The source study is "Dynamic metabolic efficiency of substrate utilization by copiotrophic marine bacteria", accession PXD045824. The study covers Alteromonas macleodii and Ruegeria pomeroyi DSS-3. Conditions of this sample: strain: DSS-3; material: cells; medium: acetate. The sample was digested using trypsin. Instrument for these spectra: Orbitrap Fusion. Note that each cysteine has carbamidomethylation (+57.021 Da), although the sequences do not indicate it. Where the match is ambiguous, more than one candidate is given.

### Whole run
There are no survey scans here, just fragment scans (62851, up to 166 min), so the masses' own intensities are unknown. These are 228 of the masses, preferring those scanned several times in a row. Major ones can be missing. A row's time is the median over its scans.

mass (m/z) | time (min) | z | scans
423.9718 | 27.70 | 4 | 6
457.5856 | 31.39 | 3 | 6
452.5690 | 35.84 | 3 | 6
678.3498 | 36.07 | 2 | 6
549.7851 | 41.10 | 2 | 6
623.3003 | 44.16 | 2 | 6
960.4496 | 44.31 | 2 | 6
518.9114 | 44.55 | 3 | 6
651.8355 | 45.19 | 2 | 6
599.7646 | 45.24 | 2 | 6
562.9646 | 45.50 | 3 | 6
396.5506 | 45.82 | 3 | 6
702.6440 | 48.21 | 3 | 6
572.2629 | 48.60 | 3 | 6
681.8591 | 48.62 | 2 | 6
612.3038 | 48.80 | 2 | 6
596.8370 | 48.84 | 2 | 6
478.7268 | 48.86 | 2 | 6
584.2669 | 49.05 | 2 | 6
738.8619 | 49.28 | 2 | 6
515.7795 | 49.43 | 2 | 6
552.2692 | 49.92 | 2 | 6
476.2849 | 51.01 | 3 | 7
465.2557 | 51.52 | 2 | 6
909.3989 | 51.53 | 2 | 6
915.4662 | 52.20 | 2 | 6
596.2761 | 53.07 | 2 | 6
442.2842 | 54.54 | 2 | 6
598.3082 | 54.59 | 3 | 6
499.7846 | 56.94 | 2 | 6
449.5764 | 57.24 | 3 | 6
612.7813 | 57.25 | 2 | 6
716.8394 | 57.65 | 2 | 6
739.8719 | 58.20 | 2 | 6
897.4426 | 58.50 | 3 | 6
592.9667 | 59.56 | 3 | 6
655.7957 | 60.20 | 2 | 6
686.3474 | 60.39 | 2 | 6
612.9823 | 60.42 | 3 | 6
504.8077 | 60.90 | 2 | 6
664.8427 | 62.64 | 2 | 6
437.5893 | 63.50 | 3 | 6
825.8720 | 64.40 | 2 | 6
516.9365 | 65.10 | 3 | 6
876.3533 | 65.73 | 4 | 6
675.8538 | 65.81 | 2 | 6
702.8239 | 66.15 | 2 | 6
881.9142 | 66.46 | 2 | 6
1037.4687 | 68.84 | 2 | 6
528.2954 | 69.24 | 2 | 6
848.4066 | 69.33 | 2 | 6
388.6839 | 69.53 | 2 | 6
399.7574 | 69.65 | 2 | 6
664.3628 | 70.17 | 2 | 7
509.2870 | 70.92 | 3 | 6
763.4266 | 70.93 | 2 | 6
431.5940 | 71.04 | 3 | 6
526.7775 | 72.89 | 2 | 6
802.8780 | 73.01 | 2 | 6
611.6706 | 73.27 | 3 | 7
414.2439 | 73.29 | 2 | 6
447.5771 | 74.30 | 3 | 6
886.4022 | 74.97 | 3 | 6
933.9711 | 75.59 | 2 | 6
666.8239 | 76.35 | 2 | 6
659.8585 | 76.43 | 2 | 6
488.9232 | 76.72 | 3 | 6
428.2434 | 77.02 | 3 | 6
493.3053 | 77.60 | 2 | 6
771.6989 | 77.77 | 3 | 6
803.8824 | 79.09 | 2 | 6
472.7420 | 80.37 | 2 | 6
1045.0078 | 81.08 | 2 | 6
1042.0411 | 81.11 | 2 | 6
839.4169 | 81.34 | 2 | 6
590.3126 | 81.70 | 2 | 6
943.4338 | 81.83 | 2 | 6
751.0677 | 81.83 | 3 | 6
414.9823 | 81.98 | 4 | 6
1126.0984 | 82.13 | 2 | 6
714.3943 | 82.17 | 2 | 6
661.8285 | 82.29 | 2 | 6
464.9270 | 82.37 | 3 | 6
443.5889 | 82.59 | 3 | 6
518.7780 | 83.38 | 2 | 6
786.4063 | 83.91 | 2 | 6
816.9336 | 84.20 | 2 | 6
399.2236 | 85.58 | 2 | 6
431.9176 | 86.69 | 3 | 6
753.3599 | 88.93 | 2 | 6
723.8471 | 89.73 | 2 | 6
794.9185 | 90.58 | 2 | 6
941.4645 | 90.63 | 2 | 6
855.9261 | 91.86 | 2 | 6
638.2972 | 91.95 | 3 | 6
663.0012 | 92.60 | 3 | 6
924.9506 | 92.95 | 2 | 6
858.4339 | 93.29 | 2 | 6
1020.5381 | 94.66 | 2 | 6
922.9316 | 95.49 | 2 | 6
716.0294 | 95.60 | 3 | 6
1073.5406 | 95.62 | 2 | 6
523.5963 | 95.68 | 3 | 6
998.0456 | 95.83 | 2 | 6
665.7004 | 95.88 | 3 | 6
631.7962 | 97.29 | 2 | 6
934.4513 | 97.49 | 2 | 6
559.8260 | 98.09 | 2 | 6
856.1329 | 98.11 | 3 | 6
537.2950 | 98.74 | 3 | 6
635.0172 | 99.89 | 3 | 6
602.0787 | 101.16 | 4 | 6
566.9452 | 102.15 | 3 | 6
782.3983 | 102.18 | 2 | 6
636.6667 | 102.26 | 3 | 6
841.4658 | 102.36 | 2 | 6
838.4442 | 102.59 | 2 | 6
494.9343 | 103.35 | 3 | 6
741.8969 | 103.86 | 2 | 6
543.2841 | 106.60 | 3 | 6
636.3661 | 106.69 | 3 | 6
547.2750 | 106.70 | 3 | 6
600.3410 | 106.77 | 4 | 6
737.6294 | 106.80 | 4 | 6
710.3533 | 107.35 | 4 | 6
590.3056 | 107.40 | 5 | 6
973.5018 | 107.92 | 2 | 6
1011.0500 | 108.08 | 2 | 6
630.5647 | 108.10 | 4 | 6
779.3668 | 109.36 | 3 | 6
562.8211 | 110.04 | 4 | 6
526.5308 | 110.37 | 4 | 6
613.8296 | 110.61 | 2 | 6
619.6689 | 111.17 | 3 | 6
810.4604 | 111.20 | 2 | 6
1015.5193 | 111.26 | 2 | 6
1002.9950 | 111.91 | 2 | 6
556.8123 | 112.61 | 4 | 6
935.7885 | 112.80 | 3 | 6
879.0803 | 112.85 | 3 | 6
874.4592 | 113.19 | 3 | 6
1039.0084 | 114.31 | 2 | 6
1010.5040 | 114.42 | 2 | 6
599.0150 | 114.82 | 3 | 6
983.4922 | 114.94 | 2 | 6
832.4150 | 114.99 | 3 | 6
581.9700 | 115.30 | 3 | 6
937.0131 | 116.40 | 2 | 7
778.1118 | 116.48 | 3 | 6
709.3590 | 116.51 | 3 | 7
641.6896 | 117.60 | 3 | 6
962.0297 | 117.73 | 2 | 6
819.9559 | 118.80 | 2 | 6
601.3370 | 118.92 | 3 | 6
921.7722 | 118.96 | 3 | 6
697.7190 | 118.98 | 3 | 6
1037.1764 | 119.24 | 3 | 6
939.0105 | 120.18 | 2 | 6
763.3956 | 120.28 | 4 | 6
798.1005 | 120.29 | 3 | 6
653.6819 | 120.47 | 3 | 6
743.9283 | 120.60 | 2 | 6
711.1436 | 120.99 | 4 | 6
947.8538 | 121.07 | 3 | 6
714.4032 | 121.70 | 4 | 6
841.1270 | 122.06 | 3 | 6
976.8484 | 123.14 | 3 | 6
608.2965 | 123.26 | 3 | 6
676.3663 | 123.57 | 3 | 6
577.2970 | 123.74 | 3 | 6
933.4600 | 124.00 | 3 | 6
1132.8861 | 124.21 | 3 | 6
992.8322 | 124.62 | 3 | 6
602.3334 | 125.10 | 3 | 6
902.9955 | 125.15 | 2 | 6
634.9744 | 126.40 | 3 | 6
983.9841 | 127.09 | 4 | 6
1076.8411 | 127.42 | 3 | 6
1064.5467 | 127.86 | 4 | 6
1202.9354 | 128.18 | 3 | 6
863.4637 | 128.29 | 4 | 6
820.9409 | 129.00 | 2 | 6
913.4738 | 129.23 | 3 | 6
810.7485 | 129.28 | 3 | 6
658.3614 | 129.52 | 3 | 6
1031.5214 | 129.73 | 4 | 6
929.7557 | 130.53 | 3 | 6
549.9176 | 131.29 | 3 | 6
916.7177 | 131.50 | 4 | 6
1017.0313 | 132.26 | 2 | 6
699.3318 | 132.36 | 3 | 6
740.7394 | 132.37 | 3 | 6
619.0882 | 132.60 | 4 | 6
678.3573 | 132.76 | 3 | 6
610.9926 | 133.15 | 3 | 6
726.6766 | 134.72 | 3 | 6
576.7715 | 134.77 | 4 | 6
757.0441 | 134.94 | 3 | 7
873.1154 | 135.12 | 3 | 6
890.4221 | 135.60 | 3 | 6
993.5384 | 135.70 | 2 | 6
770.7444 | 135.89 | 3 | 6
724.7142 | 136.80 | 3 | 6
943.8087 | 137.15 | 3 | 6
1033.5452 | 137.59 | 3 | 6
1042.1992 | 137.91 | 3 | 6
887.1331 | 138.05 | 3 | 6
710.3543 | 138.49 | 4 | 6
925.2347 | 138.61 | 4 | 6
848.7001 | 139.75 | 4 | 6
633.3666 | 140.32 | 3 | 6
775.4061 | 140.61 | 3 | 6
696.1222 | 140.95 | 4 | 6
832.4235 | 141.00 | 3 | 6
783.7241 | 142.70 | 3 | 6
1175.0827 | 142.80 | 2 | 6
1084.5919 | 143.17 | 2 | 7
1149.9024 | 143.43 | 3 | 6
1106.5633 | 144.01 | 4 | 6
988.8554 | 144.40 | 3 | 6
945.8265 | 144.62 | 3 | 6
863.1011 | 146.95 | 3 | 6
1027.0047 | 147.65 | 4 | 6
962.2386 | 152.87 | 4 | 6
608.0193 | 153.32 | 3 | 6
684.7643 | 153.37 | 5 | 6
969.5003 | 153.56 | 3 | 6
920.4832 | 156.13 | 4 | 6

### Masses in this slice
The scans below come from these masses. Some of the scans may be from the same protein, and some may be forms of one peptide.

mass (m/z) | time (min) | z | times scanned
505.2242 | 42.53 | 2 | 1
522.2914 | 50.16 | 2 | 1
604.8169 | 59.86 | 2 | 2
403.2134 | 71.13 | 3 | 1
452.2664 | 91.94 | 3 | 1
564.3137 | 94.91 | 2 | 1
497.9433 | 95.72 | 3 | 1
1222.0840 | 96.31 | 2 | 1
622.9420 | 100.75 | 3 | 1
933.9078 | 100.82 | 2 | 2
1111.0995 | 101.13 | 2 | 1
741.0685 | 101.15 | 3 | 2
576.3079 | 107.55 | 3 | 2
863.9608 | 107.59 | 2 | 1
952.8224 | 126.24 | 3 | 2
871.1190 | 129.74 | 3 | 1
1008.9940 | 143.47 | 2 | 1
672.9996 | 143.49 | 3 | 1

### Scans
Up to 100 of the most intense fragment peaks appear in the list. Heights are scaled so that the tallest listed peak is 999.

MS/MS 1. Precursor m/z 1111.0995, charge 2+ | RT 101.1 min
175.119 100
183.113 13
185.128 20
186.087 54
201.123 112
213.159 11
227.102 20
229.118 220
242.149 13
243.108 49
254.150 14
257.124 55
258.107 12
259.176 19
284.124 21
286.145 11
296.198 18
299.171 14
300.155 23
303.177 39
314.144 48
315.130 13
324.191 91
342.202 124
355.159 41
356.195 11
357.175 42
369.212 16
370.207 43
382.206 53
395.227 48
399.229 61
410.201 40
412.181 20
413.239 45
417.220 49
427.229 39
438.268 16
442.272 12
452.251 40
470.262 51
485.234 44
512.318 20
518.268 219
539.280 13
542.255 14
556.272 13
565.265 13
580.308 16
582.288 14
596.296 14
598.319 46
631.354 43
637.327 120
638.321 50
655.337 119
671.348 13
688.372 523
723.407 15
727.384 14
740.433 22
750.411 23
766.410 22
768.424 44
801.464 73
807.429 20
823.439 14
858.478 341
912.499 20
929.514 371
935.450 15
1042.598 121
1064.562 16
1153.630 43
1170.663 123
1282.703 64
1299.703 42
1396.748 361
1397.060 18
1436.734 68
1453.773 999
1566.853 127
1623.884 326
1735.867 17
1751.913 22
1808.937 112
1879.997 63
Assigned peaks: 1453.773 is y14, 688.372 is y6, 929.514 is y9, 1396.748 is y13, 858.478 is y8, 1623.884 is y16, 229.118 is b2, 518.268 is y4, 1566.853 is y15, 342.202 is b3, 1170.663 is y11, 1042.598 is y10, 637.327 is b7-18, 655.337 is b7, 201.123 is a2, 175.119 is y1, 324.191 is b3-18, 801.464 is y7, 1436.734 is y14-17, 1879.997 is y19, 257.124 is AGQ internal, 186.087 is GQ internal, 470.262 is b5, 417.220 is y3, 243.108 is NQ internal, 314.144 is AGQG internal, 395.227 is b4-18, 598.319 is b6, 413.239 is b4, 768.424 is b8, 1153.630 is y11-17, 631.354 is y5, 370.207 is IAGQ internal, 1299.703 is y12, 355.159 is PEQ internal, 452.251 is b5-18, 303.177 is y2, 750.411 is b8-18, 740.433 is a8, 284.124 is GPE internal, 185.128 is IA internal, 227.102 is PE internal, 807.429 is b9-18, 412.181 is GPEQ internal, 580.308 is b6-18, 727.384 is y14^2, 299.171 is QGI internal, 242.149 is QI internal, 671.348 is y6-17, 539.280 is PEQIA internal, 258.107 is EQ internal, 356.195 is GQGI internal, 213.159 is VI internal
Suggested sequence: EVIAGQGIGPEQIAGIGITNQR
Confidence in the match: 99%

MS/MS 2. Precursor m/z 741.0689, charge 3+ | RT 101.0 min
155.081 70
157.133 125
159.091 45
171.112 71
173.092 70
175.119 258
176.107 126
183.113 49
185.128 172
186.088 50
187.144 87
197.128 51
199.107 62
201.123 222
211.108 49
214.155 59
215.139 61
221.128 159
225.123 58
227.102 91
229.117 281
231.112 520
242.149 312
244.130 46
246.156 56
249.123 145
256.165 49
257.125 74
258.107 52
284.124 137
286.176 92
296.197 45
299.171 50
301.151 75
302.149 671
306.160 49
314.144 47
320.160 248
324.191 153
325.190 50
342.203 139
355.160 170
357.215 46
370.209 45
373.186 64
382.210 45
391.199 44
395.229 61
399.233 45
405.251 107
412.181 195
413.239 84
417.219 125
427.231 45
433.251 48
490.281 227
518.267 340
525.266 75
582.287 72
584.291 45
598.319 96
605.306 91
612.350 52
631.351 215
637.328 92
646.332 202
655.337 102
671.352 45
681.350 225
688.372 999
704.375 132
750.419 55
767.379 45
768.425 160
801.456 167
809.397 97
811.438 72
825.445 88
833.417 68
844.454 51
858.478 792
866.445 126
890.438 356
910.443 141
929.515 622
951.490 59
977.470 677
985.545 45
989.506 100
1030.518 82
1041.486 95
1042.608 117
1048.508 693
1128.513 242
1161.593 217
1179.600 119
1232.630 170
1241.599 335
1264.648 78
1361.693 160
The same neutral mass as scan 1, in a different charge state and at about the same time. The peaks in common include scan 1's y3, y4, y5, y6, y7, y8, y9 and y10.
Assigned peaks: 688.372 is y6, 858.478 is y8, 929.515 is y9, 518.267 is y4, 242.149 is IAG internal, 229.117 is b2, 175.119 is y1, 201.123 is a2, 1161.593 is b12-18, 631.351 is y5, 412.181 is GPEQ internal, 355.160 is PEQ internal, 801.456 is y7, 768.425 is b8, 324.191 is b3-18, 342.203 is b3, 284.124 is GPE internal, 417.219 is y3, 1179.600 is b12, 1042.608 is y10, 655.337 is b7, 598.319 is b6, 637.328 is b7-18, 825.445 is b9, 413.239 is b4, 257.125 is AGQ internal, 395.229 is b4-18, 750.419 is b8-18, 299.171 is QGI internal, 211.108 is b2-18, 314.144 is AGQG internal, 370.209 is IAGQ internal, 671.352 is y6-17
Suggested sequence: EVIAGQGIGPEQIAGIGITNQR
Confidence in the match: 99%
Likely interfering peptide: FTALASGEVDMLAR, charge 2, m/z 740.88; its peaks: 246.156 is y2, 249.123 is b2, 320.160 is b3, 490.281 is y4, 605.306 is y5, 704.375 is y6, 833.417 is y7, 890.438 is y8, 977.470 is y9, 1048.508 is y10, 1232.630 is y12

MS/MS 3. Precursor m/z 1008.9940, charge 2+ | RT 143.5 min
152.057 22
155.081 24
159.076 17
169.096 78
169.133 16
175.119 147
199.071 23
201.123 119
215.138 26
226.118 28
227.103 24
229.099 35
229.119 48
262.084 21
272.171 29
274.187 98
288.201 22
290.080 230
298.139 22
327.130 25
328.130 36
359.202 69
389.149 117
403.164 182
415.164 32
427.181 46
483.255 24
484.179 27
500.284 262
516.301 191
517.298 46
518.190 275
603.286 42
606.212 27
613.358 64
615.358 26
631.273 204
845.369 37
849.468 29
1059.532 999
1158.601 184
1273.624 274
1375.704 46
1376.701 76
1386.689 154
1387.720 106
Assigned peaks: 1059.532 is y9, 518.190 is b4, 1273.624 is y11, 500.284 is y4, 290.080 is CE internal, 631.273 is b5, 1158.601 is y10, 403.164 is ICE internal, 175.119 is y1, 201.123 is a2, 389.149 is b3, 274.187 is y2, 613.358 is y5, 229.119 is b2, 229.099 is PM internal, 483.255 is y4-17, 227.103 is PE internal, 262.084 is CE-28 internal
Suggested sequence: DICELLDVPMSMLPEVR
Confidence in the match: 99%

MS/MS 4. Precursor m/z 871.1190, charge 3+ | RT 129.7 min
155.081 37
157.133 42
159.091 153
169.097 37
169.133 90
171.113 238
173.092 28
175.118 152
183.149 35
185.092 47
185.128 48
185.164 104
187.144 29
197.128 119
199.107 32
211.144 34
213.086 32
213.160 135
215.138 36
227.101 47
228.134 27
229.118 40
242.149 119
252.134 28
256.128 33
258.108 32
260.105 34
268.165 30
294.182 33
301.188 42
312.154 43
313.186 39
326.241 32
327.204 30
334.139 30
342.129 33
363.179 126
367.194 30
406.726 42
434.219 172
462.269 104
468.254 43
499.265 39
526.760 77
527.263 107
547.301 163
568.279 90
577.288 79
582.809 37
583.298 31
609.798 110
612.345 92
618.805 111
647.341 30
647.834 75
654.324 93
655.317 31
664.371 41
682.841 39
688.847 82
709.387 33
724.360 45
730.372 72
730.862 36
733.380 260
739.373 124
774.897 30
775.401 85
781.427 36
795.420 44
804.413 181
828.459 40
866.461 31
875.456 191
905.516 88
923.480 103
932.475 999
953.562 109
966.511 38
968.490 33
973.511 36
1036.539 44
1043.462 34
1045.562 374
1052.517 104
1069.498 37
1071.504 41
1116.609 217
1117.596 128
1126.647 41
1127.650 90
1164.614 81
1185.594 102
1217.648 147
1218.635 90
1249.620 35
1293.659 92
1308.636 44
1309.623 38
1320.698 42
Assigned peaks: 932.475 is y9, 1045.562 is y10, 733.380 is y6, 171.113 is b2, 1116.609 is y11, 875.456 is y8, 804.413 is y7, 434.219 is y4, 547.301 is y5, 159.091 is imm. W, 175.118 is y1, 1217.648 is y12, 363.179 is y3, 739.373 is b14-18^2, 197.128 is PV internal, 242.149 is b3, 1185.594 is y22^2, 1293.659 is b12, 169.133 is PV-28 internal, 905.516 is b9, 688.847 is b13-18^2, 1164.614 is b11, 185.128 is AL internal, 724.360 is y14^2, 312.154 is PVD internal, 468.254 is PVDR internal, 157.133 is AL-28 internal, 313.186 is ALGA internal, 582.809 is b11^2, 155.081 is TA-18 internal, 169.097 is AP internal, 1249.620 is y24^2, 260.105 is MQ internal, 709.387 is b7, 258.108 is QE internal, 268.165 is APV internal, 774.897 is b15-18^2, 367.194 is y6^2, 647.341 is b12^2, 173.092 is TA internal
Suggested sequence: LGAPVDRPVMQETTALGAAWLAGMR
Confidence in the match: 99%

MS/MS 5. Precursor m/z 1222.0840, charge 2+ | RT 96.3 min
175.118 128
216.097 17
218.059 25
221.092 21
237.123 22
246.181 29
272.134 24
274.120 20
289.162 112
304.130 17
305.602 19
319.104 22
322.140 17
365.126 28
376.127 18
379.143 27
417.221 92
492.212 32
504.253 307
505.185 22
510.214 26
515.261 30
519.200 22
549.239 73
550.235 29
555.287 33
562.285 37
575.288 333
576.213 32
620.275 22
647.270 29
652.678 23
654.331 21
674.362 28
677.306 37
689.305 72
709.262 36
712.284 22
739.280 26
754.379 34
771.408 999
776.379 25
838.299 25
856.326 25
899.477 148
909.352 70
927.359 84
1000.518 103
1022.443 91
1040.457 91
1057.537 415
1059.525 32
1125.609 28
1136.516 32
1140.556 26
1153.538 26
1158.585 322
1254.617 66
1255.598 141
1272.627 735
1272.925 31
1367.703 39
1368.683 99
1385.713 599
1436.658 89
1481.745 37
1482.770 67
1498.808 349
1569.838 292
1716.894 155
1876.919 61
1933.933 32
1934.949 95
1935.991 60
Assigned peaks: 771.408 is y7, 1272.627 is y12, 1385.713 is y13, 1057.537 is y10, 1498.808 is y14, 575.288 is y5, 1158.585 is y11, 504.253 is y4, 1569.838 is y15, 1716.894 is y16, 899.477 is y8, 1255.598 is y12-17, 175.118 is y1, 289.162 is y2, 1000.518 is y9, 1368.683 is y13-17, 417.221 is y3, 1040.457 is b10-18, 927.359 is b9-18, 549.239 is b6-18, 1254.617 is y12-18, 1876.919 is y17, 1367.703 is y13-18, 709.262 is b7-18, 754.379 is y7-17, 492.212 is b5-18, 1933.933 is y18, 365.126 is GCF internal, 674.362 is y6, 379.143 is CFA internal, 510.214 is b5, 1153.538 is b11-18, 856.326 is b8-18, 218.059 is GC internal, 272.134 is y2-17, 221.092 is YG internal, 376.127 is GTGC internal, 322.140 is TYG internal, 216.097 is NT internal, 304.130 is TYG-18 internal
Suggested sequence: STYGTGCFALLNTGTQPVASQNR
Confidence in the match: 99%

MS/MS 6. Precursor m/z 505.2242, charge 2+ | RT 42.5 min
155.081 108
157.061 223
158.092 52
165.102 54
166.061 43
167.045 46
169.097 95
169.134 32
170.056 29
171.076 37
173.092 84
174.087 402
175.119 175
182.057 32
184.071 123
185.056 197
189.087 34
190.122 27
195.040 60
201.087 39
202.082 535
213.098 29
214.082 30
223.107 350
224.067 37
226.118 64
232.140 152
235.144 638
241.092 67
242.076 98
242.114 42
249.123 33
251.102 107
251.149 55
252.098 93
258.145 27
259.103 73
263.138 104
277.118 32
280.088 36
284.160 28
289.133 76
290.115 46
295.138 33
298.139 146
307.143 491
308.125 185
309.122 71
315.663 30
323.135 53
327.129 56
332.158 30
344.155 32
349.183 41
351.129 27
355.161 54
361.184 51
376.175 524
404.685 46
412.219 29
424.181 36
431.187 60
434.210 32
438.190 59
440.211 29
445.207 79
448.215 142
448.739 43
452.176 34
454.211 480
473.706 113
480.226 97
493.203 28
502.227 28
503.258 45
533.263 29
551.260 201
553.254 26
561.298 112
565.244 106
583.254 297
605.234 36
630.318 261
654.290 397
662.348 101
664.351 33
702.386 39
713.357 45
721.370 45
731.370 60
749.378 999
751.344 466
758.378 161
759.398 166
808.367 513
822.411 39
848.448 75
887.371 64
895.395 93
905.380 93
Assigned peaks: 202.082 is b2, 376.175 is y6^2, 808.367 is y7, 307.143 is y2, 454.211 is y3, 751.344 is y6, 174.087 is a2, 654.290 is y5, 583.254 is y4, 185.056 is b2-17, 298.139 is PAE internal, 184.071 is b2-18, 155.081 is GP internal, 565.244 is y4-18, 242.076 is b3-17, 169.097 is PA internal, 895.395 is y8, 173.092 is AE-28 internal, 445.207 is PAEF internal, 289.133 is y2-18, 259.103 is b3, 241.092 is b3-18, 226.118 is GPA internal, 355.161 is GPAE internal, 404.685 is y7^2, 290.115 is y2-17, 242.114 is SGP internal, 201.087 is AE internal, 605.234 is PAEFC internal, 249.123 is EF-28 internal, 277.118 is EF internal
Suggested sequence: NSGPAEFCK
Confidence in the match: 99%
Likely interfering peptide: SYGAPVSDGR, charge 2, m/z 504.74; its peaks: 175.119 is y1, 232.140 is y2, 251.102 is b2, 308.125 is b3, 533.263 is y5, 630.318 is y6, 758.378 is y8

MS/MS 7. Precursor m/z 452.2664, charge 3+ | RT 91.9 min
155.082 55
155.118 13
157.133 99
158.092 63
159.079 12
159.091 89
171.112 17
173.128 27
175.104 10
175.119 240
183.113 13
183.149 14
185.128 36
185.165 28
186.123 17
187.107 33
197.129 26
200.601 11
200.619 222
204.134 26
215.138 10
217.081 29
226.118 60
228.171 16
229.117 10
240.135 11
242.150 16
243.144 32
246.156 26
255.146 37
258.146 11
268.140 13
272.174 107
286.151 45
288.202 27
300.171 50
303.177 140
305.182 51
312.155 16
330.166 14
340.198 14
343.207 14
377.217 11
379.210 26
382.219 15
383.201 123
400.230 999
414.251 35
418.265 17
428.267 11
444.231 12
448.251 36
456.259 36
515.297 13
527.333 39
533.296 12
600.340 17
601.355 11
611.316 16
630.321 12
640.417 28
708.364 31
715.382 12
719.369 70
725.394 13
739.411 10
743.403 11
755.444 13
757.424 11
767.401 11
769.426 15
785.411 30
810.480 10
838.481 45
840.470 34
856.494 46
Assigned peaks: 400.230 is y4, 175.119 is y1, 200.619 is y4^2, 303.177 is y3, 383.201 is y4-17, 272.174 is WI-28 internal, 159.091 is imm. W, 158.092 is y1-17, 226.118 is PGA internal, 155.082 is PG internal, 300.171 is WI internal, 856.494 is b7, 838.481 is b7-18, 286.151 is y3-17, 527.333 is b4, 414.251 is b3, 217.081 is DT internal, 640.417 is b5, 197.129 is VP internal, 246.156 is y2, 600.340 is y6, 312.155 is LDT-18 internal, 228.171 is b2, 382.219 is y4-18, 330.166 is LDT internal, 755.444 is b6, 428.267 is KWI internal, 229.117 is LD internal
Suggested sequence: VKWILDTVPGAR
Confidence in the match: 99%

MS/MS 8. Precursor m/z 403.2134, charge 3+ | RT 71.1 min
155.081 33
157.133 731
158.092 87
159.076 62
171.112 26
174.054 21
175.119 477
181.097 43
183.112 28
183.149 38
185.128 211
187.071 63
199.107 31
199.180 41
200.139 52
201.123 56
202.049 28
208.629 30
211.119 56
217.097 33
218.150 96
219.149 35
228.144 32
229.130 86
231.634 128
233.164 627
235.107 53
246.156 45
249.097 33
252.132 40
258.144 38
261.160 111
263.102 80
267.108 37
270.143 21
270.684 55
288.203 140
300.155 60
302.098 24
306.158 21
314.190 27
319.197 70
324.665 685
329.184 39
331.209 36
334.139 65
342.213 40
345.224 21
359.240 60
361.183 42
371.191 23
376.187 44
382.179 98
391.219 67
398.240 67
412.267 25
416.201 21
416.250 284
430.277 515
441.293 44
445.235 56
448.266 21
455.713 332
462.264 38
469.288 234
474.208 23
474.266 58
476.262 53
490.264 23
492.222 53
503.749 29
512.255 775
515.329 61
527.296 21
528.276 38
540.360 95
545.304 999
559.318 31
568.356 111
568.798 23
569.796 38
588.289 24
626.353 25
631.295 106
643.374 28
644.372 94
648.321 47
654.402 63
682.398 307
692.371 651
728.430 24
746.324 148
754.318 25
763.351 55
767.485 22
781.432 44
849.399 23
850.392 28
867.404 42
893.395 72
Assigned peaks: 512.255 is y8^2, 157.133 is a2, 324.665 is y5^2, 175.119 is y1, 455.713 is y7^2, 185.128 is b2, 746.324 is y6-17, 231.634 is y3^2, 631.295 is y5-17, 382.179 is y6^2, 158.092 is y1-17, 893.395 is y7-17, 445.235 is y3-17, 763.351 is y6, 648.321 is y5, 462.264 is y3, 314.190 is y2-17, 302.098 is DGE internal, 474.208 is GEMR internal, 568.798 is y9^2
Suggested sequence: AILFDGEMRR
Confidence in the match: 99%
Likely interfering peptide: IFDALAR, charge 2, m/z 403.23; its peaks: 246.156 is y2, 261.160 is b2, 359.240 is y3, 376.187 is b3, 430.277 is y4, 545.304 is y5, 692.371 is y6

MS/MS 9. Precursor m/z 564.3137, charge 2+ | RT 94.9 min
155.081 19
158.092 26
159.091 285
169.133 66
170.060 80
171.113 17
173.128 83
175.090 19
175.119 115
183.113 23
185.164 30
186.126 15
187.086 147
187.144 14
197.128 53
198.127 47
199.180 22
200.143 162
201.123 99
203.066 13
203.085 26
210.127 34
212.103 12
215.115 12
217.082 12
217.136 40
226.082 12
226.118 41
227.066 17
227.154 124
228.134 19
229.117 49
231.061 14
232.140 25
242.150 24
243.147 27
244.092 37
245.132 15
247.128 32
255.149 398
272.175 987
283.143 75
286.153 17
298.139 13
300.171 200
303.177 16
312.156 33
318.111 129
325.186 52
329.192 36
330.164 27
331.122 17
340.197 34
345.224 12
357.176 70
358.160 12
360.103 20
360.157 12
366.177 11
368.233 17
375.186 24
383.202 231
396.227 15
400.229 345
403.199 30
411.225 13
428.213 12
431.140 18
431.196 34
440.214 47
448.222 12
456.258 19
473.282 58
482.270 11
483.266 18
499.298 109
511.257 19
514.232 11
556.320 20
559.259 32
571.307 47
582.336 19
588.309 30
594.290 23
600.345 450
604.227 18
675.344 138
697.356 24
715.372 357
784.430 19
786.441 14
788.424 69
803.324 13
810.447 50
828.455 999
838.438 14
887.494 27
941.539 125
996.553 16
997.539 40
Against scan 7, the neutral mass is about 227.16 Da lighter. The peaks in common include that scan's y1, y3, y4 and y6. Shifted by that mass: scan 7's b4 to 300.171 (b2 here).
Assigned peaks: 828.455 is y8, 272.175 is a2, 600.345 is y6, 715.372 is y7, 400.229 is y4, 159.091 is imm. W, 383.202 is y4-17, 300.171 is b2, 941.539 is y9, 175.119 is y1, 499.298 is y5, 201.123 is TV internal, 173.128 is TV-28 internal, 169.133 is VP-28 internal, 197.128 is VP internal, 325.186 is VPGA internal, 810.447 is y8-18, 229.117 is LD internal, 226.118 is PGA internal, 312.156 is LDT-18 internal, 330.164 is LDT internal, 158.092 is y1-17, 697.356 is y7-18, 183.113 is TV-18 internal, 582.336 is y6-18, 155.081 is PG internal, 286.153 is y3-17, 303.177 is y3, 217.082 is DT internal, 482.270 is y5-17
Suggested sequence: WILDTVPGAR
Confidence in the match: 99%
Likely interfering peptide: MLDDEAQVLSDQIGR, charge 3, m/z 563.94; its peaks: 232.140 is y2, 245.132 is b2, 345.224 is y3, 360.157 is b3, 473.282 is y4, 588.309 is y5, 604.227 is b5, 675.344 is y6, 788.424 is y7, 803.324 is b7, 887.494 is y8

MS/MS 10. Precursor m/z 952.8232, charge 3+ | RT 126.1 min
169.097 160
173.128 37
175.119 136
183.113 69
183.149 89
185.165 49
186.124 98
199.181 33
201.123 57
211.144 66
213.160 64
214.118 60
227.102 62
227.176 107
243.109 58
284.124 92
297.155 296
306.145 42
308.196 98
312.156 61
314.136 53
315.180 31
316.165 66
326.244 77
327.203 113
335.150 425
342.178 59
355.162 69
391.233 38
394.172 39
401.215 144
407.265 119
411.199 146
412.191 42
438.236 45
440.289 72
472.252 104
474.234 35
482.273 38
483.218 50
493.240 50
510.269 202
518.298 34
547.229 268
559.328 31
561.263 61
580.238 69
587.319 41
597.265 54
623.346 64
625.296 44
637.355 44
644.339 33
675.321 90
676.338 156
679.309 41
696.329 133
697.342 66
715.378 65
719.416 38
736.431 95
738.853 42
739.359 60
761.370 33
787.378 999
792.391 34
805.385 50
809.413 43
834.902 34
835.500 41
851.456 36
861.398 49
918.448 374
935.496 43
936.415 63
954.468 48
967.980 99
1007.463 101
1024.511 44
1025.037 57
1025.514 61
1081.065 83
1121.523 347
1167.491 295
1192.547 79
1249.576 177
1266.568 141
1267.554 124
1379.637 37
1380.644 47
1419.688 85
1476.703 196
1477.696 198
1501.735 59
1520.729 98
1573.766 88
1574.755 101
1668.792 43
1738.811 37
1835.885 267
Assigned peaks: 787.378 is PYWKPD internal, 335.150 is y2, 918.448 is y16^2, 1121.523 is y8, 297.155 is PAQ internal, 547.229 is y4, 1835.885 is y16, 510.269 is PAQNV internal, 1249.576 is y10, 411.199 is PAQN internal, 175.119 is y1, 696.329 is b7, 327.203 is NVI internal, 967.980 is y17^2, 1520.729 is y13, 284.124 is b3, 675.321 is y5, 1419.688 is y12, 1081.065 is y19^2, 1192.547 is y9, 326.244 is VIL internal, 440.289 is NVIL internal, 580.238 is b6-17, 355.162 is b4, 316.165 is PAF internal, 623.346 is PAQNVI internal, 561.263 is y8^2, 342.178 is QNV internal, 597.265 is b6, 483.218 is b5, 861.398 is y6, 1024.511 is y18^2, 625.296 is y10^2, 809.413 is b8, 306.145 is FTG internal, 679.309 is b7-17, 587.319 is PAFTGL internal, 1738.811 is y15, 474.234 is PAFTG internal, 792.391 is b8-17
Suggested sequence: ADPAQNVILVPAFTGLGAPYWKPDCR
Confidence in the match: 98%
Likely interfering peptide: LSEPPLVCAMEGFAPER, charge 2, m/z 951.96; its peaks: 201.123 is b2, 401.215 is y3, 472.252 is y4, 637.355 is b6, 676.338 is y6, 805.385 is y7, 1007.463 is y9, 1167.491 is y10, 1379.637 is y12, 1476.703 is y13

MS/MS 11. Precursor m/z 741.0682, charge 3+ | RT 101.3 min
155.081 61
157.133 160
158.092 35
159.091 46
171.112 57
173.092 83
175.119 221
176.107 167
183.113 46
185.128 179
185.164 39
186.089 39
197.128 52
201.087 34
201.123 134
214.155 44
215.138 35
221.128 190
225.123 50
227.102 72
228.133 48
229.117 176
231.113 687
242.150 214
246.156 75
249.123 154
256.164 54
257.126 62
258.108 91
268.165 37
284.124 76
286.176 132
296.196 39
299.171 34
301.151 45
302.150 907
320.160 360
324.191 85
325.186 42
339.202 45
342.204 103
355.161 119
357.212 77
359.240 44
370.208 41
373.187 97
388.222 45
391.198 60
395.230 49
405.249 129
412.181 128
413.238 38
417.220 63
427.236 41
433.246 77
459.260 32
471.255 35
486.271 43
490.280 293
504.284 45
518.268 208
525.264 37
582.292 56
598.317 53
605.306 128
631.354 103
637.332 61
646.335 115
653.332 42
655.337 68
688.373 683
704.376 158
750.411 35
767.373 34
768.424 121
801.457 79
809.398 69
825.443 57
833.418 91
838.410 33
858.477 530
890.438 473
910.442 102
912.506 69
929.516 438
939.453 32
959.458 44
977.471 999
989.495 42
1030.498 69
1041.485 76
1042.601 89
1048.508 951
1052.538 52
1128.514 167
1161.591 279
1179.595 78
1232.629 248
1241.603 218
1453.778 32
Same neutral mass as scan 1, in a different charge state and at about the same time. Shared peaks include scan 1's y4, y5, y6, y7, y8, y9, y10 and y14.
Assigned peaks: 688.373 is y6, 858.477 is y8, 929.516 is y9, 1161.591 is b12-18, 175.119 is y1, 242.150 is IAG internal, 518.268 is y4, 229.117 is b2, 201.123 is a2, 412.181 is GPEQ internal, 768.424 is b8, 355.161 is PEQ internal, 342.204 is b3, 631.354 is y5, 1042.601 is y10, 324.191 is b3-18, 801.457 is y7, 1179.595 is b12, 284.124 is GPE internal, 655.337 is b7, 417.220 is y3, 257.126 is AGQ internal, 637.332 is b7-18, 825.443 is b9, 598.317 is b6, 395.230 is b4-18, 228.133 is GIG internal, 325.186 is GIGP internal, 370.208 is IAGQ internal, 413.238 is b4, 268.165 is IGP internal, 750.411 is b8-18, 158.092 is y1-17, 299.171 is QGI internal, 1453.778 is y14
Suggested sequence: EVIAGQGIGPEQIAGIGITNQR
Confidence in the match: 99%
Likely interfering peptide: FTALASGEVDMLAR, charge 2, m/z 740.88; its peaks: 246.156 is y2, 249.123 is b2, 320.160 is b3, 359.240 is y3, 433.246 is b4, 490.280 is y4, 504.284 is b5, 605.306 is y5, 704.376 is y6, 833.418 is y7, 890.438 is y8, 977.471 is y9, 1048.508 is y10, 1232.629 is y12

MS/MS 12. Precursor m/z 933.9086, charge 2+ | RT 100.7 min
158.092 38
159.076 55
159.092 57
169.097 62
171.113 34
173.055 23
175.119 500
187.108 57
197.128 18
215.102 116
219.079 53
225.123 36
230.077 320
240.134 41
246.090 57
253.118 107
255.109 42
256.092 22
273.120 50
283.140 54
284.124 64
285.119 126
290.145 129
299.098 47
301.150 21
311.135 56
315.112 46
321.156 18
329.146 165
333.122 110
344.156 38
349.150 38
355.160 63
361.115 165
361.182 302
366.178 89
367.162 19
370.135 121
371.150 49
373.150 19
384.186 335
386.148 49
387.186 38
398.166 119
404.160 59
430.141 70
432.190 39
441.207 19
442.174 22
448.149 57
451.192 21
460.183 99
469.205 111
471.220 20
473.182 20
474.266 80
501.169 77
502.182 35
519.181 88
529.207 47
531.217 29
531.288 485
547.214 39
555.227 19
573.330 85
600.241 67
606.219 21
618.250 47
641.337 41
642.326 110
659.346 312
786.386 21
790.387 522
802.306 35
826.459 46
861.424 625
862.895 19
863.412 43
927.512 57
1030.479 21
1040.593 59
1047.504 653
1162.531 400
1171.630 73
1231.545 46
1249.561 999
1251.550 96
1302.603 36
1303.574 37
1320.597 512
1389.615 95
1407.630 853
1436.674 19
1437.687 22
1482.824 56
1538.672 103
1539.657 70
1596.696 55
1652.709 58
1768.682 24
Assigned peaks: 1249.561 is y11, 1407.630 is y13, 1047.504 is y9, 861.424 is y8, 790.387 is y7, 1320.597 is y12, 175.119 is y1, 531.288 is y5, 1162.531 is y10, 230.077 is DGG internal, 659.346 is y6, 361.182 is y3, 361.115 is DGGM internal, 329.146 is b4, 290.145 is y2, 215.102 is b2, 333.122 is GGMS internal, 642.326 is y6-17, 1538.672 is y14, 460.183 is b5, 1389.615 is y13-18, 474.266 is y4, 600.241 is b7-18, 1652.709 is y16, 246.090 is GGM internal, 159.092 is imm. W, 187.108 is a2, 311.135 is b4-18, 159.076 is SA internal, 219.079 is MS internal, 273.120 is y2-17, 529.207 is b6-18, 618.250 is b7, 1231.545 is y11-18, 641.337 is y6-18, 432.190 is a5, 547.214 is b6, 158.092 is y1-17, 344.156 is y3-17, 1303.574 is y12-17, 802.306 is b9-18, 171.113 is GL internal, 173.055 is DG internal, 442.174 is b5-18, 1030.479 is y9-17, 301.150 is a4, 373.150 is DWA internal
Suggested sequence: VDGGMSASDWAMQGLADR
Confidence in the match: 99%

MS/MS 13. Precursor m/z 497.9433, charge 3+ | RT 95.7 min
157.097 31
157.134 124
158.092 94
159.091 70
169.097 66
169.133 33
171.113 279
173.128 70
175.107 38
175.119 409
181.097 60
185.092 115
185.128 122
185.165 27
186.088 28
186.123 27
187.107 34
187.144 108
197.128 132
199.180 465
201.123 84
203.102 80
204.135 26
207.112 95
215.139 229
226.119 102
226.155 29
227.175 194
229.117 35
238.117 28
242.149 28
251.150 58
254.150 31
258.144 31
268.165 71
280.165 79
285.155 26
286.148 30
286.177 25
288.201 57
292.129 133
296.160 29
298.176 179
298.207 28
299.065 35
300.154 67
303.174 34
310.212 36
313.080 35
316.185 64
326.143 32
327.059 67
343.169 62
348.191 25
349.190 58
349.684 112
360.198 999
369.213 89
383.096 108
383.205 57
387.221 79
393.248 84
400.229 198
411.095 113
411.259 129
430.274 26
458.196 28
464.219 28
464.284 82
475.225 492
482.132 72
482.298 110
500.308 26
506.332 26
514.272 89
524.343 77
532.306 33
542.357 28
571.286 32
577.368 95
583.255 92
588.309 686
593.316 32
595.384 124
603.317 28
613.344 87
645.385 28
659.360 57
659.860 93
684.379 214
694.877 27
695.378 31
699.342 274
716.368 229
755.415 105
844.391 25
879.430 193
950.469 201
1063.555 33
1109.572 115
Assigned peaks: 360.198 is y3, 588.309 is y5, 475.225 is y4, 199.180 is a2, 175.119 is y1, 699.342 is y6-17, 716.368 is y6, 215.139 is LT internal, 950.469 is y8, 227.175 is b2, 879.430 is y7, 298.176 is LTT-18 internal, 292.129 is YQ internal, 197.128 is LT-18 internal, 411.259 is b4-18, 595.384 is b6-18, 157.134 is IA-28 internal, 185.128 is IA internal, 185.092 is TT-18 internal, 349.684 is y6-18^2, 187.144 is LT-28 internal, 158.092 is y1-17, 201.123 is LD-28 internal, 203.102 is TT internal, 387.221 is TTIA internal, 524.343 is b5-18, 268.165 is TIA-18 internal, 316.185 is LTT internal, 343.169 is y3-17, 175.107 is TT-28 internal, 310.212 is b3-18, 229.117 is LD internal, 303.174 is y2, 1063.555 is y9, 571.286 is y5-17, 286.148 is y2-17, 186.088 is GQ internal, 238.117 is y4^2, 542.357 is b5, 458.196 is y4-17, 242.149 is QL internal, 286.177 is TIA internal, 348.191 is IAY internal
Suggested sequence: LLTTIAYQLDGQR
Confidence in the match: 99%

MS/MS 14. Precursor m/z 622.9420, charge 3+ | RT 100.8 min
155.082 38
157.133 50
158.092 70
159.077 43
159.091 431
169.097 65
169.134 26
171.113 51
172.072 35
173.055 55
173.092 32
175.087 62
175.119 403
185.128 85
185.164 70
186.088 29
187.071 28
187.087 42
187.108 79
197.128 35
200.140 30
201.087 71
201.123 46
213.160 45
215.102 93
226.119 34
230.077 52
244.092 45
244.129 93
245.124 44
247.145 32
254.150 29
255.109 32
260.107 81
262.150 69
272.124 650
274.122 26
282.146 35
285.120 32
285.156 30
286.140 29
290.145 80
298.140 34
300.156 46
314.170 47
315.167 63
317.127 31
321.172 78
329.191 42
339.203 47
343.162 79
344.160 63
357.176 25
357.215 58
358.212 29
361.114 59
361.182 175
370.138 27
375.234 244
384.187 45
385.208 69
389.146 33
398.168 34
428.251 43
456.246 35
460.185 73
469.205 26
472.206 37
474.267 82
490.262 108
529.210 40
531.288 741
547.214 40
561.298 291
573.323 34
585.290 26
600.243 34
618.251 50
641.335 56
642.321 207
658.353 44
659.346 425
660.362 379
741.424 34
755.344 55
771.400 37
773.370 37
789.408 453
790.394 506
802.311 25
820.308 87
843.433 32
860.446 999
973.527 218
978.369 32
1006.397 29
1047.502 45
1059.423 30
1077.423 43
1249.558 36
The same neutral mass as scan 12, in a different charge state and at about the same time. The peaks in common include scan 12's y2, y3, y4, y5, y6, y7, y9 and y11.
Assigned peaks: 531.288 is y5, 272.124 is b3, 790.394 is y7, 159.091 is imm. W, 659.346 is y6, 175.119 is y1, 642.321 is y6-17, 361.182 is y3, 244.129 is a3, 215.102 is b2, 820.308 is b9, 185.128 is LA internal, 474.267 is y4, 260.107 is MQ internal, 290.145 is y2, 187.108 is a2, 321.172 is y6-18^2, 460.185 is b5, 158.092 is y1-17, 344.160 is y3-17, 361.114 is DGGM internal, 641.335 is y6-18, 230.077 is DGG internal, 171.113 is GL internal, 157.133 is LA-28 internal, 618.251 is b7, 300.156 is LAD internal, 1047.502 is y9, 1077.423 is b11, 159.077 is SA internal, 547.214 is b6, 529.210 is b6-18, 1249.558 is y11, 600.243 is b7-18, 389.146 is SDW internal, 317.127 is MQG internal, 1059.423 is b11-18, 1006.397 is b10, 186.088 is QG internal, 187.071 is AD internal, 357.176 is GLAD internal
Suggested sequence: VDGGMSASDWAMQGLADR
Confidence in the match: 99%
Likely interfering peptide: GDVIAEVADLSR, charge 2, m/z 622.83; its peaks: 173.055 is b2, 262.150 is y2, 375.234 is y3, 385.208 is b4, 456.246 is b5, 490.262 is y4, 561.298 is y5, 585.290 is b6, 660.362 is y6, 789.408 is y7, 860.446 is y8, 973.527 is y9

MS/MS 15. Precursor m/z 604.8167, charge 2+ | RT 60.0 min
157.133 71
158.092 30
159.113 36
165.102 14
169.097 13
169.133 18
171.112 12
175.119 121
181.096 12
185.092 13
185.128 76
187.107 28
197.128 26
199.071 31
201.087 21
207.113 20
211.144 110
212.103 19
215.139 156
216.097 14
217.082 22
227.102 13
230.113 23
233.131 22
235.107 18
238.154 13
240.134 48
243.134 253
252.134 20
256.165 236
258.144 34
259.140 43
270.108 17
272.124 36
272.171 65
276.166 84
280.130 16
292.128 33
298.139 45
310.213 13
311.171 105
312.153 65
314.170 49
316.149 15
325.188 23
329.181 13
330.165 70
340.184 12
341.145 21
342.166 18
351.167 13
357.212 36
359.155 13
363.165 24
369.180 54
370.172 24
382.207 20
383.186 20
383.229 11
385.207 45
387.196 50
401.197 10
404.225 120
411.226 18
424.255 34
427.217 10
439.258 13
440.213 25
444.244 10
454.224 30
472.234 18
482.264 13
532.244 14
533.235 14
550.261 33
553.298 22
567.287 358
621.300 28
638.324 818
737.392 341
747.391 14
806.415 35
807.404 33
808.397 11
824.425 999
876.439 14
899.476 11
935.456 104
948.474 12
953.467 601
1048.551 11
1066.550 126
Assigned peaks: 824.425 is y7, 638.324 is y5, 953.467 is y8, 567.287 is y4, 737.392 is y6, 243.134 is LE internal, 256.165 is b3, 215.139 is LE-28 internal, 1066.550 is y9, 175.119 is y1, 404.225 is y3, 935.456 is y8-18, 276.166 is y2, 185.128 is AL internal, 157.133 is AL-28 internal, 330.165 is LES internal, 312.153 is LES-18 internal, 387.196 is y3-17, 314.170 is ALE internal, 240.134 is SVA-18 internal, 298.139 is ESV-18 internal, 385.207 is b4, 259.140 is y2-17, 357.212 is a4, 159.113 is SV-28 internal, 806.415 is y7-18, 258.144 is SVA internal, 807.404 is y7-17, 550.261 is y4-17, 292.128 is YQ internal, 199.071 is ES-18 internal, 158.092 is y1-17, 454.224 is b5-18, 187.107 is SV internal, 621.300 is y5-17, 363.165 is AYQ internal, 230.113 is QT internal, 217.082 is ES internal, 553.298 is b6-18, 207.113 is AY-28 internal, 212.103 is QT-18 internal, 472.234 is b5, 235.107 is AY internal, 316.149 is ESV internal, 238.154 is b3-18, 169.097 is SV-18 internal, 171.112 is VA internal, 444.244 is a5
Suggested sequence: AALESVAYQTR
Confidence in the match: 99%

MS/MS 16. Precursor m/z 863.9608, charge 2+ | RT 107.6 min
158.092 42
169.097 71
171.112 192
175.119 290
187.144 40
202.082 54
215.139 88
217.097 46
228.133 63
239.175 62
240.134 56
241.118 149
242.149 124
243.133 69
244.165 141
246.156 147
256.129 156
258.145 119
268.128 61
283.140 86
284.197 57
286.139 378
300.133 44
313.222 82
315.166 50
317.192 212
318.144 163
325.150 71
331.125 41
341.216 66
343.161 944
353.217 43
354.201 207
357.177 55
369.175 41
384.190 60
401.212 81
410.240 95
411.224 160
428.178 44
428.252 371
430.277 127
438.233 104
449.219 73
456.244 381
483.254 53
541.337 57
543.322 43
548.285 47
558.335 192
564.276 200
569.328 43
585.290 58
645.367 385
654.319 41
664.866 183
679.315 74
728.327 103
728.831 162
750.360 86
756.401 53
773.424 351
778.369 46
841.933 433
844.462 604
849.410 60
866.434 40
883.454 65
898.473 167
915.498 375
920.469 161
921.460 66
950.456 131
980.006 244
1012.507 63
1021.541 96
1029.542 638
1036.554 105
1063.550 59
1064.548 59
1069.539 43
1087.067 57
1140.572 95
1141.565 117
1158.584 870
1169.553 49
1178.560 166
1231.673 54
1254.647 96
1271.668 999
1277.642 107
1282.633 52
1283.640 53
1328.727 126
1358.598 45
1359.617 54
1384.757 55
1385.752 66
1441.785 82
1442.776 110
Assigned peaks: 1271.668 is y13, 343.161 is b4, 1158.584 is y12, 1029.542 is y11, 844.462 is y9, 645.367 is y7, 456.244 is b5, 286.139 is b3, 915.498 is y10, 428.252 is a5, 773.424 is y8, 175.119 is y1, 317.192 is y3, 171.112 is GL internal, 558.335 is y6, 898.473 is y10-17, 246.156 is y2, 430.277 is y4, 242.149 is GAL internal, 258.145 is a3, 1141.565 is y12-17, 1442.776 is y15 M+1, 438.233 is b5-18, 1254.647 is y13-17, 1140.572 is y12-18, 215.139 is IE-28 internal, 1441.785 is y15, 325.150 is b4-18, 243.133 is IE internal, 1385.752 is y14 M+1, 341.216 is GLGI internal, 883.454 is b9, 1012.507 is y11-17, 228.133 is GLG internal, 268.128 is b3-18, 541.337 is a6, 284.197 is LGI internal, 1384.757 is y14, 357.177 is IEN internal, 756.401 is y8-17, 315.166 is a4, 569.328 is b6, 158.092 is y1-17
Suggested sequence: DGLGIIENAAQSGALAAR
Confidence in the match: 99%

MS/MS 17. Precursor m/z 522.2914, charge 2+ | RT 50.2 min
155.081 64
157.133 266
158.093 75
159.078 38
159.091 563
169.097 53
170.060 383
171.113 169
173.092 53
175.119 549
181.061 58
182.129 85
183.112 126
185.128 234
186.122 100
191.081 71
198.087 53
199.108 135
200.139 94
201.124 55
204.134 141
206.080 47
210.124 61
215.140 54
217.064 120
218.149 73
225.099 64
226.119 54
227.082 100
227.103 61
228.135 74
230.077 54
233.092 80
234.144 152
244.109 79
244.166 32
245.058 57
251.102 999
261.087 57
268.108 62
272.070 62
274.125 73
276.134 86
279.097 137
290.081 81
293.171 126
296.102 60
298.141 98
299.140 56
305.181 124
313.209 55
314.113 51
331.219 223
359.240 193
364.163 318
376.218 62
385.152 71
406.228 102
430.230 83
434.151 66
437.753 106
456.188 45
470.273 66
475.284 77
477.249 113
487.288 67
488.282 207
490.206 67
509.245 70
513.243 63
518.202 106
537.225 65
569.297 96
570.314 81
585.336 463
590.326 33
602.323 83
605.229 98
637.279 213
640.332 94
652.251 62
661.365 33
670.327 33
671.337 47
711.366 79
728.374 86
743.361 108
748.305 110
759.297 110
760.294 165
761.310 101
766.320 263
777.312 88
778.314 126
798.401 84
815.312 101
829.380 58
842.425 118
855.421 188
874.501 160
Assigned peaks: 159.091 is imm. W, 175.119 is y1, 157.133 is a2, 185.128 is b2, 331.219 is y2, 842.425 is y6-17, 743.361 is y5-17, 430.230 is y6^2, 158.093 is y1-17, 470.273 is b4, 313.209 is y2-18
Suggested sequence: AIVWQDRR
Confidence in the match: 90%

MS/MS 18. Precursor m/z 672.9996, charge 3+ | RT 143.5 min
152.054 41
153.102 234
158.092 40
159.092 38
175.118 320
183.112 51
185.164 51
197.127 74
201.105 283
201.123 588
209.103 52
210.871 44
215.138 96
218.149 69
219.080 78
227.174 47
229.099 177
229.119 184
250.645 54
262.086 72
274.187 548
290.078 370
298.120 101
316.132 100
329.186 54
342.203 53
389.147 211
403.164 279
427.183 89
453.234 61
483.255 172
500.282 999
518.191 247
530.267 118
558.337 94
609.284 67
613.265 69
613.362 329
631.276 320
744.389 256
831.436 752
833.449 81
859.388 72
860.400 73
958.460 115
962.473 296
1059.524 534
Same neutral mass as scan 3, at another charge and at about the same time. The peaks in common include that scan's b3, b4, b5, y1, y2, y4, y5 and y9.
Assigned peaks: 500.282 is y4, 831.436 is y7, 201.123 is a2, 274.187 is y2, 1059.524 is y9, 290.078 is CE internal, 613.362 is y5, 175.118 is y1, 631.276 is b5, 962.473 is y8, 201.105 is PM-28 internal, 403.164 is ICE internal, 518.191 is b4, 389.147 is b3, 229.119 is b2, 229.099 is PM internal, 483.255 is y4-17, 530.267 is y9^2, 958.460 is b8, 298.120 is PMS-18 internal, 316.132 is PMS internal, 219.080 is MS internal, 197.127 is VP internal, 859.388 is b7, 262.086 is CE-28 internal, 613.265 is b5-18, 250.645 is y4^2, 342.203 is LLD internal, 227.174 is LL internal, 158.092 is y1-17
Suggested sequence: DICELLDVPMSMLPEVR
Confidence in the match: 99%

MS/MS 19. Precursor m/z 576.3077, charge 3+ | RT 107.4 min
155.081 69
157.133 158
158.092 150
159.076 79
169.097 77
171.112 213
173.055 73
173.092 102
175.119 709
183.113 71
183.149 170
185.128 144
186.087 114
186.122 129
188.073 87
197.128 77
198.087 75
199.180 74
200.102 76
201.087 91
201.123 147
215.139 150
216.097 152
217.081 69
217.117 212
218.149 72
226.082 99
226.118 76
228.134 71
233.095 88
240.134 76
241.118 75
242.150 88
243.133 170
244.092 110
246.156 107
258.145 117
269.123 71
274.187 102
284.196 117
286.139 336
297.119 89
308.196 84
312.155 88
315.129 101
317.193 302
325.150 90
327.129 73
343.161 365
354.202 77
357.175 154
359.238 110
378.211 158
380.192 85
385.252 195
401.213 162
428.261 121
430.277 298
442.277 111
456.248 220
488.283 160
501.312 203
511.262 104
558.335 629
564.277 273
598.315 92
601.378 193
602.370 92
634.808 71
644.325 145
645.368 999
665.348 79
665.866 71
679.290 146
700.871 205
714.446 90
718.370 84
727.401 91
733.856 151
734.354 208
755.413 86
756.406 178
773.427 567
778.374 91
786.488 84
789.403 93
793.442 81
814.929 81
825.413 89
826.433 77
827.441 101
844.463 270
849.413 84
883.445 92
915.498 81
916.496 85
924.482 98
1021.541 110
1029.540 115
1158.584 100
Same neutral mass as scan 16, at another charge and at about the same time. Recurring here: scan 16's y4, y6, y7, y8, y9, y10, y11 and y12.
Assigned peaks: 645.368 is y7, 175.119 is y1, 558.335 is y6, 773.427 is y8, 343.161 is b4, 286.139 is b3, 317.193 is y3, 430.277 is y4, 844.463 is y9, 456.248 is b5, 171.112 is GL internal, 501.312 is y5, 756.406 is y8-17, 243.133 is IE internal, 378.211 is y8-18^2, 157.133 is AL-28 internal, 357.175 is IEN internal, 216.097 is QS internal, 158.092 is y1-17, 215.139 is IE-28 internal, 185.128 is AL internal, 258.145 is a3, 284.196 is LGI internal, 1029.540 is y11, 186.087 is NA internal, 244.092 is EN internal, 246.156 is y2, 315.129 is ENA internal, 827.441 is y9-17, 1158.584 is y12, 226.082 is EN-18 internal, 883.445 is b9, 325.150 is b4-18, 297.119 is ENA-18 internal, 242.150 is GAL internal, 755.413 is y8-18, 916.496 is y10 M+1, 915.498 is y10, 200.102 is AQ internal, 198.087 is QS-18 internal, 173.055 is b2, 228.134 is GLG internal
Suggested sequence: DGLGIIENAAQSGALAAR
Confidence in the match: 99%
Likely interfering peptide: GKPPSQETIAIIEALR, charge 3, m/z 575.00; its peaks: 186.122 is b2, 359.238 is y3, 488.283 is y4, 714.446 is y6, 825.413 is b8

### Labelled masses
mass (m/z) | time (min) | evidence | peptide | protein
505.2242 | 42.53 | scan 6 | NSGPAEFCK | glpK
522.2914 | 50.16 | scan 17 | AIVWQDRR | glpK
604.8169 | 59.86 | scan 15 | AALESVAYQTR | glpK
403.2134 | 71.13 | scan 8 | AILFDGEMRR | glpK
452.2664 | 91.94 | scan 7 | VKWILDTVPGAR | glpK
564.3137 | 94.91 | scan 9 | WILDTVPGAR | glpK
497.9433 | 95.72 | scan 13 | LLTTIAYQLDGQR | glpK
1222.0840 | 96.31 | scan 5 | STYGTGCFALLNTGTQPVASQNR | glpK
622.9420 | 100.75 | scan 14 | VDGGMSASDWAMQGLADR | glpK
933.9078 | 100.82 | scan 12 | VDGGMSASDWAMQGLADR | glpK
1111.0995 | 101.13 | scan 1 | EVIAGQGIGPEQIAGIGITNQR | glpK
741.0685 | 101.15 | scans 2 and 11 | EVIAGQGIGPEQIAGIGITNQR | glpK
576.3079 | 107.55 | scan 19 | DGLGIIENAAQSGALAAR | glpK
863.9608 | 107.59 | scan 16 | DGLGIIENAAQSGALAAR | glpK
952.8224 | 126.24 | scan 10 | ADPAQNVILVPAFTGLGAPYWKPDCR | glpK
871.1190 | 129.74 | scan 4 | LGAPVDRPVMQETTALGAAWLAGMR | glpK
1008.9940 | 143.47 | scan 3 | DICELLDVPMSMLPEVR | glpK
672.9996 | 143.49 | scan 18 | DICELLDVPMSMLPEVR | glpK

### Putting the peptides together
- Scans 1, 2, 3, 4, 5, 6, 7, 8, 9, 10, 11, 12, 13, 14, 15, 16, 17, 18 and 19: 14 peptides of Glycerol kinase (glpK, Q5LWR1). These scans cover residues 16-25, 60-81, 98-105, 139-150, 200-216, 258-293, 313-356, 365-384 and 404-446 of its 492 residues.